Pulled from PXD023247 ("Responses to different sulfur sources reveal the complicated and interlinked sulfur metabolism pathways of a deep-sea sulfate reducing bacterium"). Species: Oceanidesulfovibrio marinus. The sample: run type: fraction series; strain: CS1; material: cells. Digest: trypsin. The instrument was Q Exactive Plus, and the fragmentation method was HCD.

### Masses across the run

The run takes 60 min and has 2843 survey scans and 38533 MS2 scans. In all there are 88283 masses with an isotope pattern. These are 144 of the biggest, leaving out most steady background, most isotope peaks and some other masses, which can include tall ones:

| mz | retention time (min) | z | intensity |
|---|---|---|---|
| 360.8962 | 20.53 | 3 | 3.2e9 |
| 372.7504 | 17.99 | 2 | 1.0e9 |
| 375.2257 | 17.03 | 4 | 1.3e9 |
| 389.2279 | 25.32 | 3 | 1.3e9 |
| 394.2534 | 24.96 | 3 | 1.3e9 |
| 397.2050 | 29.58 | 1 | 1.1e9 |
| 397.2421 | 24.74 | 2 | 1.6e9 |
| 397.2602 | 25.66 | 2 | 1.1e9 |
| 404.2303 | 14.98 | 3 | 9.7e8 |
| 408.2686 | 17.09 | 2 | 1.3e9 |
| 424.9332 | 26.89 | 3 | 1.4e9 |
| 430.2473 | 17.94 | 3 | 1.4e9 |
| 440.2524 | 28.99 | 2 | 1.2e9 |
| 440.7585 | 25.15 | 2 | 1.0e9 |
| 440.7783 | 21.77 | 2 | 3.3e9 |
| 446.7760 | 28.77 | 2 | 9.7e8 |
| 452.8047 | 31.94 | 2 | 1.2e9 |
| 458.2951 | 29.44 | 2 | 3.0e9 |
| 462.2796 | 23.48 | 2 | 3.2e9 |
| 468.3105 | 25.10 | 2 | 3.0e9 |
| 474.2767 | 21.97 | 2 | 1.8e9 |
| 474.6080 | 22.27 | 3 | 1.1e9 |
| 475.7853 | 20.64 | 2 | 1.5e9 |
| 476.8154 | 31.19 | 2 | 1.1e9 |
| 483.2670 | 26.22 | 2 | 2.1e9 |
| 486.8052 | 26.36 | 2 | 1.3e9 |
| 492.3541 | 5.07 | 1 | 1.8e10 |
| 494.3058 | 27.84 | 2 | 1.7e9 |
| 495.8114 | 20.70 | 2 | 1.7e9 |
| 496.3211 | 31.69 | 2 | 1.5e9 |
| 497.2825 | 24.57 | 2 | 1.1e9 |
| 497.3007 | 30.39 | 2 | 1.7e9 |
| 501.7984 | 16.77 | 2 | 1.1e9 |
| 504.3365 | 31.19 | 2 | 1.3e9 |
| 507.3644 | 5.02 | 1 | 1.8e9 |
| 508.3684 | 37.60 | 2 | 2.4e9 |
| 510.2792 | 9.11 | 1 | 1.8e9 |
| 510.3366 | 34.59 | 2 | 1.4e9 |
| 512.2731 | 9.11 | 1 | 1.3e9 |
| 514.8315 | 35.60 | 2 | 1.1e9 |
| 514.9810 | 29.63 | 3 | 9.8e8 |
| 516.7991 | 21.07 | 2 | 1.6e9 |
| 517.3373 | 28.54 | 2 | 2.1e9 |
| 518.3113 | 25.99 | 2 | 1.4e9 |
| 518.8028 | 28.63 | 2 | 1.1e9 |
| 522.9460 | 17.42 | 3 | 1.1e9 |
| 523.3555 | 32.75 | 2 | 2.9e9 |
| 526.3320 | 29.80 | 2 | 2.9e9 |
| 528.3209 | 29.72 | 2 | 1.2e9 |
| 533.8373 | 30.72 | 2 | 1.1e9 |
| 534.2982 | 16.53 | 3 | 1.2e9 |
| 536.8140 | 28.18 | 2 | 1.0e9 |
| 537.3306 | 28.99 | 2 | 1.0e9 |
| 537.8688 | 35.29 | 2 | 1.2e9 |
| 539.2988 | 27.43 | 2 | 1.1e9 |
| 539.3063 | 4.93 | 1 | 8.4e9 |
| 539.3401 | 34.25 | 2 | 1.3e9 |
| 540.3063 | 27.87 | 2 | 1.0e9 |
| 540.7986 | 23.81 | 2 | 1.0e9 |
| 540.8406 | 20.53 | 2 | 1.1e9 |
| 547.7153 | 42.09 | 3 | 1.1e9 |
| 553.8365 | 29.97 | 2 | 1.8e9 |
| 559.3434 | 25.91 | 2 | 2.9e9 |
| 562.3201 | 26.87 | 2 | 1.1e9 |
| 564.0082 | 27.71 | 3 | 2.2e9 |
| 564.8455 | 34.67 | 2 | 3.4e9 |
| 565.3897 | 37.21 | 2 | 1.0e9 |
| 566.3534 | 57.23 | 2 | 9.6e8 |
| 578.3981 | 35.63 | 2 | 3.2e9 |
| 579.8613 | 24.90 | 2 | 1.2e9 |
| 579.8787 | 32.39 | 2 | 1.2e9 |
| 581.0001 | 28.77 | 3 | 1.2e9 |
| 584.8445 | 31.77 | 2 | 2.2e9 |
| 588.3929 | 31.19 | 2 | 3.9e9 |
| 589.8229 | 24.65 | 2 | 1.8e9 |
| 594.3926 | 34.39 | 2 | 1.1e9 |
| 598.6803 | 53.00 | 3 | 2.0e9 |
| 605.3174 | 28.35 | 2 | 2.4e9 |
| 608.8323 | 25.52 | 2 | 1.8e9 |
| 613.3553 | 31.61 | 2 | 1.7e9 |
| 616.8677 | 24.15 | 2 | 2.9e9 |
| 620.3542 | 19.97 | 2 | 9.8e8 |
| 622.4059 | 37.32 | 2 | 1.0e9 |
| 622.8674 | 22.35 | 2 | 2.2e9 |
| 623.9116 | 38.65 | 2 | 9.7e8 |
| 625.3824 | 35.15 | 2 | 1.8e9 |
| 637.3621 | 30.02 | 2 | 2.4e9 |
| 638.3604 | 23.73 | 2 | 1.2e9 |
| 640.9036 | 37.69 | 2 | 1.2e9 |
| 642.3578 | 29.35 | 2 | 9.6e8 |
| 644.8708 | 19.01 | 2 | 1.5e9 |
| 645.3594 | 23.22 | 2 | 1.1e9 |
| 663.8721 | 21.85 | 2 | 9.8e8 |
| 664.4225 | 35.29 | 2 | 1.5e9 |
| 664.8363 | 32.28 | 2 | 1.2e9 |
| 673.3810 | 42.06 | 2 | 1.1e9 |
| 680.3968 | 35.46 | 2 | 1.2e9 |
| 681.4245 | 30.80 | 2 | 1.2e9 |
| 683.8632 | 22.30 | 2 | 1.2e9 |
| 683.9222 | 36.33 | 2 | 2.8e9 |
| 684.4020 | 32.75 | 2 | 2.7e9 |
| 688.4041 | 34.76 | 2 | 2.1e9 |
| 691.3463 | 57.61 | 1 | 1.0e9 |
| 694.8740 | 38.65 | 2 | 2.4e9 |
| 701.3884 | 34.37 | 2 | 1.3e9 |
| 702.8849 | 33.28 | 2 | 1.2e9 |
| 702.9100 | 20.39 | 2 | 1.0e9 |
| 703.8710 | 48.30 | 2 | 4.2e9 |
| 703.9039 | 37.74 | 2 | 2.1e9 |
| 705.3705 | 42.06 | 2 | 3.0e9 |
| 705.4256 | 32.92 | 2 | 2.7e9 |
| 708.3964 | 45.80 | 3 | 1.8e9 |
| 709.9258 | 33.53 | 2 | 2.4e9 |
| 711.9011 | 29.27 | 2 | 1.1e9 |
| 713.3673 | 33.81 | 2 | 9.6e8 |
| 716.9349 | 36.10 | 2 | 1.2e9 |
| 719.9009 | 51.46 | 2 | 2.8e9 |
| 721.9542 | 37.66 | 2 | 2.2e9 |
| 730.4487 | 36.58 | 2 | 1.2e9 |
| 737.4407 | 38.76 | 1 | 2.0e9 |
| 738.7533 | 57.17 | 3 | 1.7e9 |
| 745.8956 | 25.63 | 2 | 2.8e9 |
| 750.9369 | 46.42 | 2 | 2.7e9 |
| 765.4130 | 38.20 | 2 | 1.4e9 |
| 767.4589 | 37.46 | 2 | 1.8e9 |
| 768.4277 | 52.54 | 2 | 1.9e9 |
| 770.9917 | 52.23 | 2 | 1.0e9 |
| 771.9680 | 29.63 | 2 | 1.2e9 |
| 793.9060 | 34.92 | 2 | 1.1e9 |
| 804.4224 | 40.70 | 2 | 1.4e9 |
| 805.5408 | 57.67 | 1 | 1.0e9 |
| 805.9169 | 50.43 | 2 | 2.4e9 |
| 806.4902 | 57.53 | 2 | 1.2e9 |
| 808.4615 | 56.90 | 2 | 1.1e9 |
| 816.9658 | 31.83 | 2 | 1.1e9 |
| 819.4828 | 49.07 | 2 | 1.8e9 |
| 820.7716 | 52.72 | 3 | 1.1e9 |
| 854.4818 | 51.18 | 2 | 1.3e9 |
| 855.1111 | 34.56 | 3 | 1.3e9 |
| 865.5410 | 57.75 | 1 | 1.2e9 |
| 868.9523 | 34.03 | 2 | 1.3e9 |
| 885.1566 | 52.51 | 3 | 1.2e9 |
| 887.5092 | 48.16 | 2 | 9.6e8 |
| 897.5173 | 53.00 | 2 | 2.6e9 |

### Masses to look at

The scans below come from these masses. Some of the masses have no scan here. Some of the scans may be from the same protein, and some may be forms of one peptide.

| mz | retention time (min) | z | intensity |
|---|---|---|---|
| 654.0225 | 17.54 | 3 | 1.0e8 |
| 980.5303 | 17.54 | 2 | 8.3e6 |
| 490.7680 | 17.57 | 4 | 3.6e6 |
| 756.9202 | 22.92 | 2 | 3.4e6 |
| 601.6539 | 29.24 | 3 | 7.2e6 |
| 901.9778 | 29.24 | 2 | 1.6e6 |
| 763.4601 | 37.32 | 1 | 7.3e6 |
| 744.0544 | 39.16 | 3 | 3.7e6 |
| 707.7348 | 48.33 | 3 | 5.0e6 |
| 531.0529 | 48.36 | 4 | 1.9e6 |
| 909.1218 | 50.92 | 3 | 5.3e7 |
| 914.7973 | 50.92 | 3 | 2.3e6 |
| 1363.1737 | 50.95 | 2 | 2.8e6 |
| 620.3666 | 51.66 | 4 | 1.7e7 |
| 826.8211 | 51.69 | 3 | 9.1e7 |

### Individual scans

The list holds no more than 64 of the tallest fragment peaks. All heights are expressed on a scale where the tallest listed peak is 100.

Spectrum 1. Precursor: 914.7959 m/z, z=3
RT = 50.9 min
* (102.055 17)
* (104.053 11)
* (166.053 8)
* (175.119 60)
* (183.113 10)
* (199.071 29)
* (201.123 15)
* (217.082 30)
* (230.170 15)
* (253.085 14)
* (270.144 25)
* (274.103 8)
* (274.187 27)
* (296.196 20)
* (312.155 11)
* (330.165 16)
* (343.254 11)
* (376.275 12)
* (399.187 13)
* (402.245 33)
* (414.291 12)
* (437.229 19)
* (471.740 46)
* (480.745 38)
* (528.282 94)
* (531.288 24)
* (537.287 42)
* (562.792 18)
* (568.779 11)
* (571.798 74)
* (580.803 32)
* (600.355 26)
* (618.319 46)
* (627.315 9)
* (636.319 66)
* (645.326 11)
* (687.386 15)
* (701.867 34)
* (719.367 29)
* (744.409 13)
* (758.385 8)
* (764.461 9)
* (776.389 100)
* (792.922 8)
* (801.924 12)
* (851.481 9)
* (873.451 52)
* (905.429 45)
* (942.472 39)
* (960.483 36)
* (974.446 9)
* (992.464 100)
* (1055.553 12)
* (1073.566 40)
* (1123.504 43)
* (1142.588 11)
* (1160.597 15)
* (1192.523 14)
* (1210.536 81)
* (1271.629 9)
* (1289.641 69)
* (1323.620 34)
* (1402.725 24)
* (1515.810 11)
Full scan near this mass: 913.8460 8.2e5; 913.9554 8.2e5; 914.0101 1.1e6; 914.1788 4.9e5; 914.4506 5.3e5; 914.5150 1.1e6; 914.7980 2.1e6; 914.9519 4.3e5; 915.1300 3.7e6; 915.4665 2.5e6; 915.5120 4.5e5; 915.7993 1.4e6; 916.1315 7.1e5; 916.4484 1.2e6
Ions assigned:
* 175.12 = y1
* 274.19 = y2
* 402.25 = y3
* 531.29 = y4
* 618.32 = y5
* 719.37 = y6
* 776.39 = y7
* 905.43 = y8
* 992.46 = y9
* 343.25 = b1
* 414.29 = b2
* 600.36 = b4
* 687.39 = b5
* 744.41 = b6
* 873.45 = b7
* 960.48 = b8
* 1073.57 = b9
* 1160.60 = b10
* 1289.64 = b11
* 1402.73 = b12
* 1515.81 = b13
* 758.39 = y7-H2O
* 974.45 = y9-H2O
* 942.47 = b8-H2O
* 1055.55 = b9-H2O
* 1142.59 = b10-H2O
* 1271.63 = b11-H2O
* 183.11 = internal SL-H2O
* 199.07 = internal ES-H2O
* 201.12 = internal SL
* 217.08 = internal ES
* 274.10 = internal GES
* 312.16 = internal ESL-H2O
* 330.17 = internal ESL
* 102.06 = E immonium
* 104.05 = M immonium
* 230.17 = tag ion
Best hit: (tmt)-LAGESGESLSEILSM(ox)SEGTSEQVR selected as M+1
Confidence in the match: 0.90
Alternative assignments: none found

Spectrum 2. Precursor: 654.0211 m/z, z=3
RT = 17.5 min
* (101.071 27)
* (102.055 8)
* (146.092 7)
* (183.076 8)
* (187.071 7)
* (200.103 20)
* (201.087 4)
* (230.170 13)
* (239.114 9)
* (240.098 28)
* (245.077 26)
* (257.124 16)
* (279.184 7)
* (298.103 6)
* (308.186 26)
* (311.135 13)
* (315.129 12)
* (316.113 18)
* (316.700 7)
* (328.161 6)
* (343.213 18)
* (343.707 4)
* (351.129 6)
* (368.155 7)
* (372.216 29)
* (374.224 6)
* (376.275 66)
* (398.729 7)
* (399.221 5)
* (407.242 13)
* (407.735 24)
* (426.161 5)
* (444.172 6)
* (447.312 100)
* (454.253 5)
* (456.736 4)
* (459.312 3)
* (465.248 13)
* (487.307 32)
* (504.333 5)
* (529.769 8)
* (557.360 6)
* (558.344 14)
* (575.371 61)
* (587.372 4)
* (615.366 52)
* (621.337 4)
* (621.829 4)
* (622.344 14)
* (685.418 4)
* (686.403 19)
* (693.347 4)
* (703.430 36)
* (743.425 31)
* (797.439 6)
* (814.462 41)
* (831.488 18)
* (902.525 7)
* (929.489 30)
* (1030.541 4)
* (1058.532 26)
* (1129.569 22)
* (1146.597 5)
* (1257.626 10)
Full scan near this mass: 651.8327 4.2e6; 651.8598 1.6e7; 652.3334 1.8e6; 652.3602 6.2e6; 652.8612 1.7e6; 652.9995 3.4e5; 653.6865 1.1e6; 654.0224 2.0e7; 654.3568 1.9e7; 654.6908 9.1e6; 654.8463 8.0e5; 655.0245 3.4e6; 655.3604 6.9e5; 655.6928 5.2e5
Ions assigned:
* 376.28 = y1
* 447.31 = y2
* 575.37 = y3
* 703.43 = y4
* 831.49 = y5
* 902.53 = y6
* 1146.60 = y8
* 374.22 = b2
* 487.31 = b3
* 615.37 = b4
* 743.43 = b5
* 814.46 = b6
* 929.49 = b7
* 1058.53 = b8
* 1129.57 = b9
* 1257.63 = b10
* 557.36 = y3-H2O
* 558.34 = y3-NH3
* 685.42 = y4-H2O
* 686.40 = y4-NH3
* 343.71 = y4-NH3^2
* 407.74 = y5-NH3^2
* 797.44 = b6-NH3
* 459.31 = a3
* 587.37 = a4
* 1030.54 = a8
* 183.08 = internal EA-H2O
* 187.07 = internal AD
* 200.10 = internal QA
* 201.09 = internal EA
* 245.08 = internal DE
* 257.12 = internal QQ
* 298.10 = internal ADE-H2O
* 315.13 = internal QAD
* 316.11 = internal ADE
* 328.16 = internal QQA
* 444.17 = internal QADE
* 101.07 = Q immonium
* 102.06 = E immonium
* 230.17 = tag ion
Best hit: (tmt)-GSLQQADEAQQQAK(tmt)
Confidence in the match: 0.99
Alternative assignments: none found

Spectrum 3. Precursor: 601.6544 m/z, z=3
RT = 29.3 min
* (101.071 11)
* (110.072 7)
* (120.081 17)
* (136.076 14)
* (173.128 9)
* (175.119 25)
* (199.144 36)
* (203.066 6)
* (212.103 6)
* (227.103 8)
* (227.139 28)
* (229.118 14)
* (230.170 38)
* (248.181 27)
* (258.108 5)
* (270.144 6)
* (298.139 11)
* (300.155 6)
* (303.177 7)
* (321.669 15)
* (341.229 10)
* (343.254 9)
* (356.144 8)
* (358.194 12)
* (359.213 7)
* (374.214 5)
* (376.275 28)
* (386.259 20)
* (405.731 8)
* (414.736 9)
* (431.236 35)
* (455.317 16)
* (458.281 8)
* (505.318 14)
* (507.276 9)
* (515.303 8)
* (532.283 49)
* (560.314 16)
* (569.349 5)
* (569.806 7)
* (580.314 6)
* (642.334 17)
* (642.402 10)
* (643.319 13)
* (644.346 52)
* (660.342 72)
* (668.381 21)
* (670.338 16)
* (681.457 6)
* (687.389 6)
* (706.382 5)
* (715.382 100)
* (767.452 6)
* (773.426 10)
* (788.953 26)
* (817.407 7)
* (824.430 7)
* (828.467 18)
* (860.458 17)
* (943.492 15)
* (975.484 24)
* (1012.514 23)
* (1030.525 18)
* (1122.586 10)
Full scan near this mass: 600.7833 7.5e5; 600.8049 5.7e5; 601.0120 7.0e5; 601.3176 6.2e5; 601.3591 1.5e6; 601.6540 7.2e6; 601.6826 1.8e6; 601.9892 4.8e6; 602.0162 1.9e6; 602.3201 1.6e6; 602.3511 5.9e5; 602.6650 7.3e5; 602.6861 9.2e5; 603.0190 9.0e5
Ions assigned:
* 175.12 = y1
* 303.18 = y2
* 374.21 = y3
* 431.24 = y4
* 532.28 = y5
* 660.34 = y6
* 773.43 = y7
* 860.46 = y8
* 975.48 = y9
* 359.21 = b1
* 458.28 = b2
* 515.30 = b3
* 644.35 = b4
* 715.38 = b5
* 828.47 = b6
* 943.49 = b7
* 1030.53 = b8
* 642.33 = y6-H2O
* 643.32 = y6-NH3
* 321.67 = y6-H2O^2
* 1012.51 = b8-H2O
* 687.39 = a5
* 203.07 = internal N(deam)S
* 229.12 = internal IN(deam)
* 258.11 = internal GEA
* 300.16 = internal AIN(deam)
* 101.07 = Q immonium
* 230.17 = tag ion
Best hit: (tmt)-EVGEAIN(deam)SIQTGAQR
Confidence in the match: 0.99
Alternative assignments: none found

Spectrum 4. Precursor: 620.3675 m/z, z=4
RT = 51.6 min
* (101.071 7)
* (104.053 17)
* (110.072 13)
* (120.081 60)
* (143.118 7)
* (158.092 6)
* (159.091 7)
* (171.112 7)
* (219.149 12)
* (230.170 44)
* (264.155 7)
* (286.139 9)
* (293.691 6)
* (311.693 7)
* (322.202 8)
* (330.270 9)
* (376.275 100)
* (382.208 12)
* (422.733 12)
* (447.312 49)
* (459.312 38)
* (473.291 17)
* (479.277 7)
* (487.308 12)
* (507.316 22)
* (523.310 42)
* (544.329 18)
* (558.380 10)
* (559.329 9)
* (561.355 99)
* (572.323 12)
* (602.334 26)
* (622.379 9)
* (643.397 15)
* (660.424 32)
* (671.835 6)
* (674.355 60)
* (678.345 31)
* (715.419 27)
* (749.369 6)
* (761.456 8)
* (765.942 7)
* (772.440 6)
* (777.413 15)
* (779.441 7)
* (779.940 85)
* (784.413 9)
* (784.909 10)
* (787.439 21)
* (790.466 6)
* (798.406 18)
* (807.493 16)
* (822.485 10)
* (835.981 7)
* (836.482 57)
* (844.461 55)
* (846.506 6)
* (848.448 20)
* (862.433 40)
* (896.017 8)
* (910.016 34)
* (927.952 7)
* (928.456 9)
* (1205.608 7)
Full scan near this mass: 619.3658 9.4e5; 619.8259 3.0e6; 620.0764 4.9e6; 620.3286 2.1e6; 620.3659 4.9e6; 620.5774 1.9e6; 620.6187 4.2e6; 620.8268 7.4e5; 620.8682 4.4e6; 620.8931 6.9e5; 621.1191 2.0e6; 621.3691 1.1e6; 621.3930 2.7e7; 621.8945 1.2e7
Ions assigned:
* 376.28 = y1
* 447.31 = y2
* 561.36 = y3
* 660.42 = y4
* 807.49 = y5
* 761.46 = y9^2
* 846.51 = y11^2
* 559.33 = b3
* 674.36 = b4
* 787.44 = b5
* 844.46 = b6
* 715.42 = b9^2
* 779.94 = b10^2
* 836.48 = b11^2
* 910.02 = b12^2
* 544.33 = y3-NH3
* 643.40 = y4-NH3
* 322.20 = y4-NH3^2
* 790.47 = y5-NH3
* 143.12 = internal LG-CO
* 171.11 = internal LG
* 286.14 = internal DLG
* 459.31 = internal K(tmt)E-CO
* 473.29 = internal DK(tmt)
* 487.31 = internal K(tmt)E
* 602.33 = internal DK(tmt)E
* 120.08 = F immonium
* 230.17 = tag ion
Best hit: (tmt)-TLDDLGLDK(tmt)ELFVNAK(tmt)
Confidence in the match: 0.99
Alternative assignments: none found
Probable second peptide in the scan: (tmt)-FWDVALEDHPGVQMVM(ox)K(tmt) [z=4] - y2 523.31, y3 622.38, b3 678.35, b4 777.41, b5 848.45, b8 1205.61

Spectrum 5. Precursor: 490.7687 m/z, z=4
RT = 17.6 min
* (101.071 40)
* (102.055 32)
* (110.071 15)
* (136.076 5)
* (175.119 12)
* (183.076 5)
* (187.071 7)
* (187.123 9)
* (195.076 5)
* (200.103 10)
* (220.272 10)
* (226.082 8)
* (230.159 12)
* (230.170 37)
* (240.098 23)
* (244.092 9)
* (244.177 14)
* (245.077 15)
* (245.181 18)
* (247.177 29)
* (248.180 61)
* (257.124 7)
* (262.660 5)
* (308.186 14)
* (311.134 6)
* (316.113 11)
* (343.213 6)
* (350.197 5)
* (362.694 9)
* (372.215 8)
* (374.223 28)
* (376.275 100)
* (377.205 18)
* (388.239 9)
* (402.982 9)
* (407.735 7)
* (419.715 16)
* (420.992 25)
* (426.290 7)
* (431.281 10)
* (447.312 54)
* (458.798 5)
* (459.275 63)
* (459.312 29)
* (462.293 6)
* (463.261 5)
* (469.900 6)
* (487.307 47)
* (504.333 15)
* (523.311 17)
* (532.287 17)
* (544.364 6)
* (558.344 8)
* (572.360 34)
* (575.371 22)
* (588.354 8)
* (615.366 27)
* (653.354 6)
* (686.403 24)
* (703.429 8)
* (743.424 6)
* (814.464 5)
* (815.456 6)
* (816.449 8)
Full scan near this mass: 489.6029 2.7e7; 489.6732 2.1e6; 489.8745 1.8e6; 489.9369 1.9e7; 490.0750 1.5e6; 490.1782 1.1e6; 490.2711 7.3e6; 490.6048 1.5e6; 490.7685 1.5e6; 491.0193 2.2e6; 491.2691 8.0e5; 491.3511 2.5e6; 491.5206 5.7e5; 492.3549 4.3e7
The same neutral mass as scan 2, in a different charge state and at about the same time. Shared peaks include that scan's b3, b4, b5, b6, y1, y2, y3 and y4.
Ions assigned:
* 376.28 = y1
* 447.31 = y2
* 575.37 = y3
* 703.43 = y4
* 374.22 = b2
* 487.31 = b3
* 615.37 = b4
* 743.42 = b5
* 814.46 = b6
* 558.34 = y3-NH3
* 686.40 = y4-NH3
* 407.74 = y5-NH3^2
* 459.31 = a3
* 316.11 = internal ADE
* 101.07 = Q immonium
* 102.06 = E immonium
* 230.17 = tag ion
Best hit: (tmt)-GSLQQADEAQQQAK(tmt)
Confidence in the match: 0.99
Alternative assignments: none found

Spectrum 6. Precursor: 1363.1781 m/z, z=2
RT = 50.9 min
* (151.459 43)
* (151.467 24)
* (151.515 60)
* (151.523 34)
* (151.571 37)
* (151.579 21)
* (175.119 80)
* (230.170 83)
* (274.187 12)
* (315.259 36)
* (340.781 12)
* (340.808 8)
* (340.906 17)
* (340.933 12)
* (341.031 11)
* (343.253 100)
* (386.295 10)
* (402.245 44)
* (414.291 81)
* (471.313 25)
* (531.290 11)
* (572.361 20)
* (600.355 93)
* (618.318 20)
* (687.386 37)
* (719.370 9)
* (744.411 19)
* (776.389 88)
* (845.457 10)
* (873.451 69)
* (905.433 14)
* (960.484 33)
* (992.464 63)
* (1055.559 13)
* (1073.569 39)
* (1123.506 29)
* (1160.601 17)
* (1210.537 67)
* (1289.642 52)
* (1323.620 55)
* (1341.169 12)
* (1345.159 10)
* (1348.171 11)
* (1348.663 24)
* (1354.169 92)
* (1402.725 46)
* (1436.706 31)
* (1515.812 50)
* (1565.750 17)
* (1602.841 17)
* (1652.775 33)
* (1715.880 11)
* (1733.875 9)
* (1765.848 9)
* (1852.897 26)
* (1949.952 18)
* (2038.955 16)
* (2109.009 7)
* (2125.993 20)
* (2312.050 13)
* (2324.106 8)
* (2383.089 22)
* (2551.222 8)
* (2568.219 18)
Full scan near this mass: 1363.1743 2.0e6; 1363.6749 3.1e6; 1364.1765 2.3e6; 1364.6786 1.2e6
Ions assigned:
* 175.12 = y1
* 274.19 = y2
* 402.25 = y3
* 531.29 = y4
* 618.32 = y5
* 719.37 = y6
* 776.39 = y7
* 905.43 = y8
* 992.46 = y9
* 1123.51 = y10
* 1210.54 = y11
* 1323.62 = y12
* 1436.71 = y13
* 1565.75 = y14
* 1652.78 = y15
* 1765.85 = y16
* 1852.90 = y17
* 2038.96 = y19
* 2125.99 = y20
* 2312.05 = y22
* 2383.09 = y23
* 343.25 = b1
* 414.29 = b2
* 471.31 = b3
* 600.36 = b4
* 687.39 = b5
* 744.41 = b6
* 873.45 = b7
* 960.48 = b8
* 1073.57 = b9
* 1160.60 = b10
* 1289.64 = b11
* 1402.73 = b12
* 1515.81 = b13
* 1602.84 = b14
* 1733.88 = b15
* 1949.95 = b17
* 2324.11 = b21
* 2551.22 = b23
* 1055.56 = b9-H2O
* 1715.88 = b15-H2O
* 315.26 = a1
* 386.30 = a2
* 572.36 = a4
* 845.46 = a7
* 1354.17 = prec-H2O^2
* 230.17 = tag ion
Best hit: (tmt)-LAGESGESLSEILSMSEGTSEQVR
Confidence in the match: 0.99
Alternative assignments: none found

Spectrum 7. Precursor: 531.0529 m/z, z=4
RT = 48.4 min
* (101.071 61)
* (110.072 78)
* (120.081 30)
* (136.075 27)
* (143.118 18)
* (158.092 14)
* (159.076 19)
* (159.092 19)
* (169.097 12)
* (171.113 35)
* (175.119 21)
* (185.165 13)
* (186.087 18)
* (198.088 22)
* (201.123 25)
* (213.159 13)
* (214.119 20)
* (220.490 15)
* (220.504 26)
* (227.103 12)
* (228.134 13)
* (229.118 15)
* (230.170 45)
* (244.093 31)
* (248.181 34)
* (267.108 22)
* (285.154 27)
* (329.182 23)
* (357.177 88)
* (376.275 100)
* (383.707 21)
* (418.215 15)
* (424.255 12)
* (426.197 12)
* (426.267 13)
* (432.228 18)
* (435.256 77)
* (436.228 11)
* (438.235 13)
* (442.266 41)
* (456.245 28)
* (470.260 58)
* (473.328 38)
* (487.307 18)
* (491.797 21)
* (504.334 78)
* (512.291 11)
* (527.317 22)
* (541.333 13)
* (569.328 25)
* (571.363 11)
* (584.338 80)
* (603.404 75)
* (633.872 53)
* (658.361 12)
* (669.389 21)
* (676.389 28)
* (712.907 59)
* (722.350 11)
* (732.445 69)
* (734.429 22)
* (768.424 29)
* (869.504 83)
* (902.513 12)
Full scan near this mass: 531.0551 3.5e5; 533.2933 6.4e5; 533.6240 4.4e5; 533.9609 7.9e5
Ions assigned:
* 376.28 = y1
* 504.33 = y2
* 603.40 = y3
* 732.45 = y4
* 869.50 = y5
* 435.26 = y5^2
* 491.80 = y6^2
* 527.32 = y7^2
* 584.34 = y8^2
* 633.87 = y9^2
* 669.39 = y10^2
* 712.91 = y11^2
* 171.11 = b2
* 357.18 = b4
* 470.26 = b5
* 569.33 = b6
* 487.31 = y2-NH3
* 768.42 = y12-NH3^2
* 143.12 = a2
* 329.18 = a4
* 442.27 = a5
* 541.33 = a6
* 158.09 = internal NA-CO
* 159.08 = internal SA
* 185.17 = internal IV-CO
* 186.09 = internal NA
* 201.12 = internal DI-CO
* 213.16 = internal IV
* 214.12 = internal VN
* 228.13 = internal VQ
* 229.12 = internal DI
* 244.09 = internal GAD
* 267.11 = internal HE
* 285.15 = internal AVN
* 436.23 = internal NAIH
* 456.25 = internal DIVQ
* 101.07 = Q immonium
* 110.07 = H immonium
* 230.17 = tag ion
Best hit: LGADIVQSAVNAIHEVQK(tmt)
Confidence in the match: 0.99
Alternative assignments: none found

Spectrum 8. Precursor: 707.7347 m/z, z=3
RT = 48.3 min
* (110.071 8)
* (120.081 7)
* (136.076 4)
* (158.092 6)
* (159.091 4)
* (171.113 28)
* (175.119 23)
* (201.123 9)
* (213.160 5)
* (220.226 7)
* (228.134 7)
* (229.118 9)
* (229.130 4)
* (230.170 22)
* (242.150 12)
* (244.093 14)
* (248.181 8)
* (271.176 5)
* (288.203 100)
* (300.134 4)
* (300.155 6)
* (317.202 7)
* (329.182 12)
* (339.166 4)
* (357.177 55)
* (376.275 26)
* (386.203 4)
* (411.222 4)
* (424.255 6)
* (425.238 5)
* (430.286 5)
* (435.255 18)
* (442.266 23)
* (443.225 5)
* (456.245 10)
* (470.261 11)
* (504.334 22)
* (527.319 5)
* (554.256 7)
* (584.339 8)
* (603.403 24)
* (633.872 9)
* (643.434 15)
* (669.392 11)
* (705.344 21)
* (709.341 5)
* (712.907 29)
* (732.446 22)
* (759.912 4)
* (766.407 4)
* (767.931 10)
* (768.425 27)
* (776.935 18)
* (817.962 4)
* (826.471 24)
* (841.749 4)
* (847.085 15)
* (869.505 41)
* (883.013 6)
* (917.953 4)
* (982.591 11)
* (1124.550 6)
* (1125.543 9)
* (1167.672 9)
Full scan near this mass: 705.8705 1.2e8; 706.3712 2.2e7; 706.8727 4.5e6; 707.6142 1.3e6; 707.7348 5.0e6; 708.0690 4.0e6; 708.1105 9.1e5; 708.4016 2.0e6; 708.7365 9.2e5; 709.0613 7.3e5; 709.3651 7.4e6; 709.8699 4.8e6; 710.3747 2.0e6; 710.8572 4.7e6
The same neutral mass as scan 7, at another charge and at about the same time. Recurring here: scan 7's y4, y5, y5^2, y7^2, y8^2, y9^2, y10^2 and y11^2.
Ions assigned:
* 376.28 = y1
* 504.33 = y2
* 603.40 = y3
* 732.45 = y4
* 869.51 = y5
* 435.26 = y5^2
* 982.59 = y6
* 527.32 = y7^2
* 1167.67 = y8
* 584.34 = y8^2
* 633.87 = y9^2
* 669.39 = y10^2
* 712.91 = y11^2
* 776.94 = y12^2
* 826.47 = y13^2
* 883.01 = y14^2
* 171.11 = b2
* 242.15 = b3
* 357.18 = b4
* 470.26 = b5
* 767.93 = y12-H2O^2
* 768.43 = y12-NH3^2
* 817.96 = y13-NH3^2
* 339.17 = b4-H2O
* 766.41 = b8-H2O
* 329.18 = a4
* 442.27 = a5
* 201.12 = internal DI-CO
* 213.16 = internal IV
* 228.13 = internal VQ
* 229.12 = internal DI
* 244.09 = internal GAD
* 300.16 = internal ADI
* 386.20 = internal VQSA
* 456.25 = internal DIVQ
* 110.07 = H immonium
* 230.17 = tag ion
Best hit: LGADIVQSAVNAIHEVQK(tmt)
Confidence in the match: 0.99
Alternative assignments: none found

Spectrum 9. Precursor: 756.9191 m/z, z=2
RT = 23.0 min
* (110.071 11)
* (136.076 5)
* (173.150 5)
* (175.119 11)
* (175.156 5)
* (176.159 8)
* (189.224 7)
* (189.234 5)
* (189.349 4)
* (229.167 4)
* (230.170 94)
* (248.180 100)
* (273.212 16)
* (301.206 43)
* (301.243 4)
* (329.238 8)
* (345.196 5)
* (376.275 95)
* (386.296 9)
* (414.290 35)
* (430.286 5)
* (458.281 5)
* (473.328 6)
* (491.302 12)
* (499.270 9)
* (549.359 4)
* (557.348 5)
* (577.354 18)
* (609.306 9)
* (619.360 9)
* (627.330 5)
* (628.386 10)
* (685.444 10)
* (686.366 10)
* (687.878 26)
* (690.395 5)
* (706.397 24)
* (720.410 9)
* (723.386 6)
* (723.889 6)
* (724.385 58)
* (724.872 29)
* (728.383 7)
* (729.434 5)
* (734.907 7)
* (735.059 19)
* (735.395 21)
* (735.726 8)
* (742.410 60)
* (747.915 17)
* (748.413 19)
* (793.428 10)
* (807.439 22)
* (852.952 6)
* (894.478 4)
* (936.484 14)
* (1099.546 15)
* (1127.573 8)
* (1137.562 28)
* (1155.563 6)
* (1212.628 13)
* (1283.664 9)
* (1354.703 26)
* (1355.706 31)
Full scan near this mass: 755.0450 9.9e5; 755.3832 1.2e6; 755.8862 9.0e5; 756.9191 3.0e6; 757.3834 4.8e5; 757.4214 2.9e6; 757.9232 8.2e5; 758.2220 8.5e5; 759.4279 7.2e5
Ions assigned:
* 376.28 = y1
* 491.30 = y2
* 619.36 = y3
* 720.41 = y4
* 807.44 = y5
* 936.48 = y6
* 1099.55 = y7
* 1212.63 = y8
* 301.21 = b1
* 414.29 = b2
* 577.35 = b3
* 706.40 = b4
* 793.43 = b5
* 894.48 = b6
* 1137.56 = b8
* 273.21 = a1
* 386.30 = a2
* 549.36 = a3
* 747.92 = prec-H2O^2
* 136.08 = Y immonium
* 230.17 = tag ion
* 748.41 = prec-H2O^2+i
Best hit: (tmt)-ALYESTQDK(tmt)
Confidence in the match: 0.99
Alternative assignments: none found

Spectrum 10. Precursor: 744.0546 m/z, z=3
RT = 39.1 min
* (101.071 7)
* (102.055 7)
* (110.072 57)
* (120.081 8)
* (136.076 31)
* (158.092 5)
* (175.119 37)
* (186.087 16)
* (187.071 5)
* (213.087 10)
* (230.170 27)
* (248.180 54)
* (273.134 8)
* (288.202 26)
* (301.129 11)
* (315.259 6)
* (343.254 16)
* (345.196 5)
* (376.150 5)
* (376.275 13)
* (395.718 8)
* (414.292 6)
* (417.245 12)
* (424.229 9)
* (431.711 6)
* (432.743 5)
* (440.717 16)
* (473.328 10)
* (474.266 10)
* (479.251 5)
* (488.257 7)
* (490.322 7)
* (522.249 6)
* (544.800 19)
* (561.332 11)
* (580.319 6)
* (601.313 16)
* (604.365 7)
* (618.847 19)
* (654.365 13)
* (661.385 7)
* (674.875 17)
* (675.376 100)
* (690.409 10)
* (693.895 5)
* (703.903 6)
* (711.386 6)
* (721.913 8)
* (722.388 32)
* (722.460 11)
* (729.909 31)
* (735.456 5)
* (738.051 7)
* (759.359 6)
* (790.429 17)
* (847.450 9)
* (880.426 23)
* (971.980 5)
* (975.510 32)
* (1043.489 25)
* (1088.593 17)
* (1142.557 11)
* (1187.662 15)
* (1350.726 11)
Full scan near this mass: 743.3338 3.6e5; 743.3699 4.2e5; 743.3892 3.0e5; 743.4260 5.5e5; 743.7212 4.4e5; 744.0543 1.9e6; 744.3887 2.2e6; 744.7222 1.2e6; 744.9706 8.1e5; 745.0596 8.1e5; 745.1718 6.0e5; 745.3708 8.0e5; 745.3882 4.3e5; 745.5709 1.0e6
Ions assigned:
* 175.12 = y1
* 288.20 = y2
* 417.25 = y3
* 880.43 = y7
* 440.72 = y7^2
* 1043.49 = y8
* 522.25 = y8^2
* 1142.56 = y9
* 343.25 = b1
* 490.32 = b2
* 604.37 = b3
* 661.39 = b4
* 790.43 = b5
* 847.45 = b6
* 975.51 = b7
* 1088.59 = b8
* 1187.66 = b9
* 1350.73 = b10
* 971.98 = b15^2
* 158.09 = y1-NH3
* 431.71 = y7-H2O^2
* 315.26 = a1
* 738.05 = prec-H2O^3
* 186.09 = internal GQ
* 187.07 = internal GE
* 273.13 = internal YH-CO
* 301.13 = internal YH
* 101.07 = Q immonium
* 102.06 = E immonium
* 110.07 = H immonium
* 120.08 = F immonium
* 136.08 = Y immonium
* 230.17 = tag ion
Best hit: (tmt)-LFNGEGQLVYHPNDELR
Confidence in the match: 0.99
Alternative assignments: none found

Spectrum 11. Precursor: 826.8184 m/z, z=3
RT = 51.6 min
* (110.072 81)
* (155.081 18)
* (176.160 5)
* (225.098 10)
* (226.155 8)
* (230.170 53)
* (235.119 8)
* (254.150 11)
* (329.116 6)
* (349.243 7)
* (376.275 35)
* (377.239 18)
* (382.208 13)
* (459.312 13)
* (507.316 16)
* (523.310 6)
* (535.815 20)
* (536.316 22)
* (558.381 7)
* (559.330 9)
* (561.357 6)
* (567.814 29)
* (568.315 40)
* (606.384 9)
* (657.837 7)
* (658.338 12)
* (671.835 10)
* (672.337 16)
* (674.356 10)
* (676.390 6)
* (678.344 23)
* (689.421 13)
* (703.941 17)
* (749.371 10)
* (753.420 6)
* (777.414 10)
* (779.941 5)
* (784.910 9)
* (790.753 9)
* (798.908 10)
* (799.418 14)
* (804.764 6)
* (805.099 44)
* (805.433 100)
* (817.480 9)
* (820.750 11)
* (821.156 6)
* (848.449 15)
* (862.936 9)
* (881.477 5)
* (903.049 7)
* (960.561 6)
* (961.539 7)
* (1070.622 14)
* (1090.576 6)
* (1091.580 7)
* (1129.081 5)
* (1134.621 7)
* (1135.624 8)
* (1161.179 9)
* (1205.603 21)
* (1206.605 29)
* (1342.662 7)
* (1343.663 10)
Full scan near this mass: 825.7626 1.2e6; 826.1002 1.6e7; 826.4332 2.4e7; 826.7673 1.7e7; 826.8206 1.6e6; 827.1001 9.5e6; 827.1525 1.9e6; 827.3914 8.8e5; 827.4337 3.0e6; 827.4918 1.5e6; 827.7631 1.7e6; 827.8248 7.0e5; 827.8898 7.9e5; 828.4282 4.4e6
The same neutral mass as scan 4, at another charge and at about the same time. The peaks in common include that scan's b3, b4, b10^2, y1 and y3.
Ions assigned:
* 376.28 = y1
* 561.36 = y3
* 703.94 = y8^2
* 903.05 = y12^2
* 960.56 = y13^2
* 559.33 = b3
* 674.36 = b4
* 779.94 = b10^2
* 230.17 = tag ion
Best hit: (tmt)-TLDDLGLDK(tmt)ELFVNAK(tmt)
Confidence in the match: 0.90
Alternative assignments: none found
Probable second peptide in the scan: (tmt)-FWDVALEDHPGVQM(ox)VMK(tmt) [z=3] - y2 507.32, y3 606.38, b3 678.34, y4 753.42, b4 777.41, b5 848.45, y5 881.48, b6 961.54, b7 1090.58, y8 1134.62, b8 1205.60, b9 1342.66

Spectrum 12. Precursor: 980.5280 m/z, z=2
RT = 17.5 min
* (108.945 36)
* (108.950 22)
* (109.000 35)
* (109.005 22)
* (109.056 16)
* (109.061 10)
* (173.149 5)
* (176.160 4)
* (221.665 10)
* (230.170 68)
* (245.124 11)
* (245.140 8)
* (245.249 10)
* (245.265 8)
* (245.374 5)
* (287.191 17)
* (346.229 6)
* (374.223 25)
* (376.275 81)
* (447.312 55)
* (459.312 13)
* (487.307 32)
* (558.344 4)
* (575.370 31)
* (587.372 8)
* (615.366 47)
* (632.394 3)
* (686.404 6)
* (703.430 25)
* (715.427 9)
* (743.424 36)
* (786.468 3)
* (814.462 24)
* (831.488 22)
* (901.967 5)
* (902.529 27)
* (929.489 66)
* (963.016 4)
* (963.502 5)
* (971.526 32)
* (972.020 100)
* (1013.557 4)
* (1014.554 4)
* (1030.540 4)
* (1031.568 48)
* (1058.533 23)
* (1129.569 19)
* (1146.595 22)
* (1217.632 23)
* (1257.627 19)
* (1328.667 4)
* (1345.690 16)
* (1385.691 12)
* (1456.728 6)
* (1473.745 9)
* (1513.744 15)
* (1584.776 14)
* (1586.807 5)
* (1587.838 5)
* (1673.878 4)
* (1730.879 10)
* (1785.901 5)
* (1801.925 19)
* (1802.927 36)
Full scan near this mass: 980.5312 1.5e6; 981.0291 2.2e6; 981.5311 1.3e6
The same neutral mass as scan 2, in a different charge state and at about the same time. Shared peaks include scan 2's b10, y1, y2, y3, y4, y5, y6 and y8.
Ions assigned:
* 376.28 = y1
* 447.31 = y2
* 575.37 = y3
* 703.43 = y4
* 831.49 = y5
* 902.53 = y6
* 1031.57 = y7
* 1146.60 = y8
* 1217.63 = y9
* 1345.69 = y10
* 1473.75 = y11
* 1673.88 = y13
* 287.19 = b1
* 374.22 = b2
* 487.31 = b3
* 615.37 = b4
* 743.42 = b5
* 814.46 = b6
* 929.49 = b7
* 1058.53 = b8
* 1129.57 = b9
* 1257.63 = b10
* 1385.69 = b11
* 1513.74 = b12
* 1584.78 = b13
* 558.34 = y3-NH3
* 686.40 = y4-NH3
* 1013.56 = y7-H2O
* 1328.67 = y10-NH3
* 1456.73 = y11-NH3
* 346.23 = a2
* 459.31 = a3
* 587.37 = a4
* 715.43 = a5
* 786.47 = a6
* 1030.54 = a8
* 971.53 = prec-H2O^2
* 972.02 = prec-NH3^2
* 230.17 = tag ion
* 1014.55 = y7-H2O+i
Best hit: (tmt)-GSLQQADEAQQQAK(tmt)
Confidence in the match: 0.99
Alternative assignments: none found

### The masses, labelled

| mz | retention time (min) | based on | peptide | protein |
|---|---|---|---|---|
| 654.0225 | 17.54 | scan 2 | (tmt)-GSLQQADEAQQQAK(tmt) | HAMP domain-containing protein (A0ABX6NLB8) |
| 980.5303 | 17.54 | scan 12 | (tmt)-GSLQQADEAQQQAK(tmt) | HAMP domain-containing protein (A0ABX6NLB8) |
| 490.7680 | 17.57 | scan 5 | (tmt)-GSLQQADEAQQQAK(tmt) | HAMP domain-containing protein (A0ABX6NLB8) |
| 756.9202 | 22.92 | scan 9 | (tmt)-ALYESTQDK(tmt) | HAMP domain-containing protein (A0ABX6NLB8) |
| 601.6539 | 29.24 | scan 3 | (tmt)-EVGEAIN(deam)SIQTGAQR | HAMP domain-containing protein (A0ABX6NLB8) |
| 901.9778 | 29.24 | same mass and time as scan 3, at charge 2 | (tmt)-EVGEAIN(deam)SIQTGAQR | HAMP domain-containing protein (A0ABX6NLB8) |
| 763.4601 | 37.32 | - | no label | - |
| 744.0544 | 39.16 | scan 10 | (tmt)-LFNGEGQLVYHPNDELR | HAMP domain-containing protein (A0ABX6NLB8) |
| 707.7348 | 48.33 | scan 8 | LGADIVQSAVNAIHEVQK(tmt) | HAMP domain-containing protein (A0ABX6NLB8) |
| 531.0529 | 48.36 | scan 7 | LGADIVQSAVNAIHEVQK(tmt) | HAMP domain-containing protein (A0ABX6NLB8) |
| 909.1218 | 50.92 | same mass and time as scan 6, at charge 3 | (tmt)-LAGESGESLSEILSMSEGTSEQVR | HAMP domain-containing protein (A0ABX6NLB8) |
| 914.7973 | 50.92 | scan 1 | (tmt)-LAGESGESLSEILSM(ox)SEGTSEQVR selected as M+1 | HAMP domain-containing protein (A0ABX6NLB8) |
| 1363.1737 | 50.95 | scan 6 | (tmt)-LAGESGESLSEILSMSEGTSEQVR | HAMP domain-containing protein (A0ABX6NLB8) |
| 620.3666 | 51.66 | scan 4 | (tmt)-TLDDLGLDK(tmt)ELFVNAK(tmt) | HAMP domain-containing protein (A0ABX6NLB8) |
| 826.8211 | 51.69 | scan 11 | (tmt)-TLDDLGLDK(tmt)ELFVNAK(tmt) | HAMP domain-containing protein (A0ABX6NLB8) |

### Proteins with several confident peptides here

- Scans 1, 2, 3, 4, 5, 6, 7, 8, 9, 10, 11 and 12: 7 peptides of HAMP domain-containing protein (E8L03_19785, A0ABX6NLB8). These scans cover residues 59-67, 242-258, 261-276, 394-407, 511-528, 602-616 and 634-657 of its 717 residues.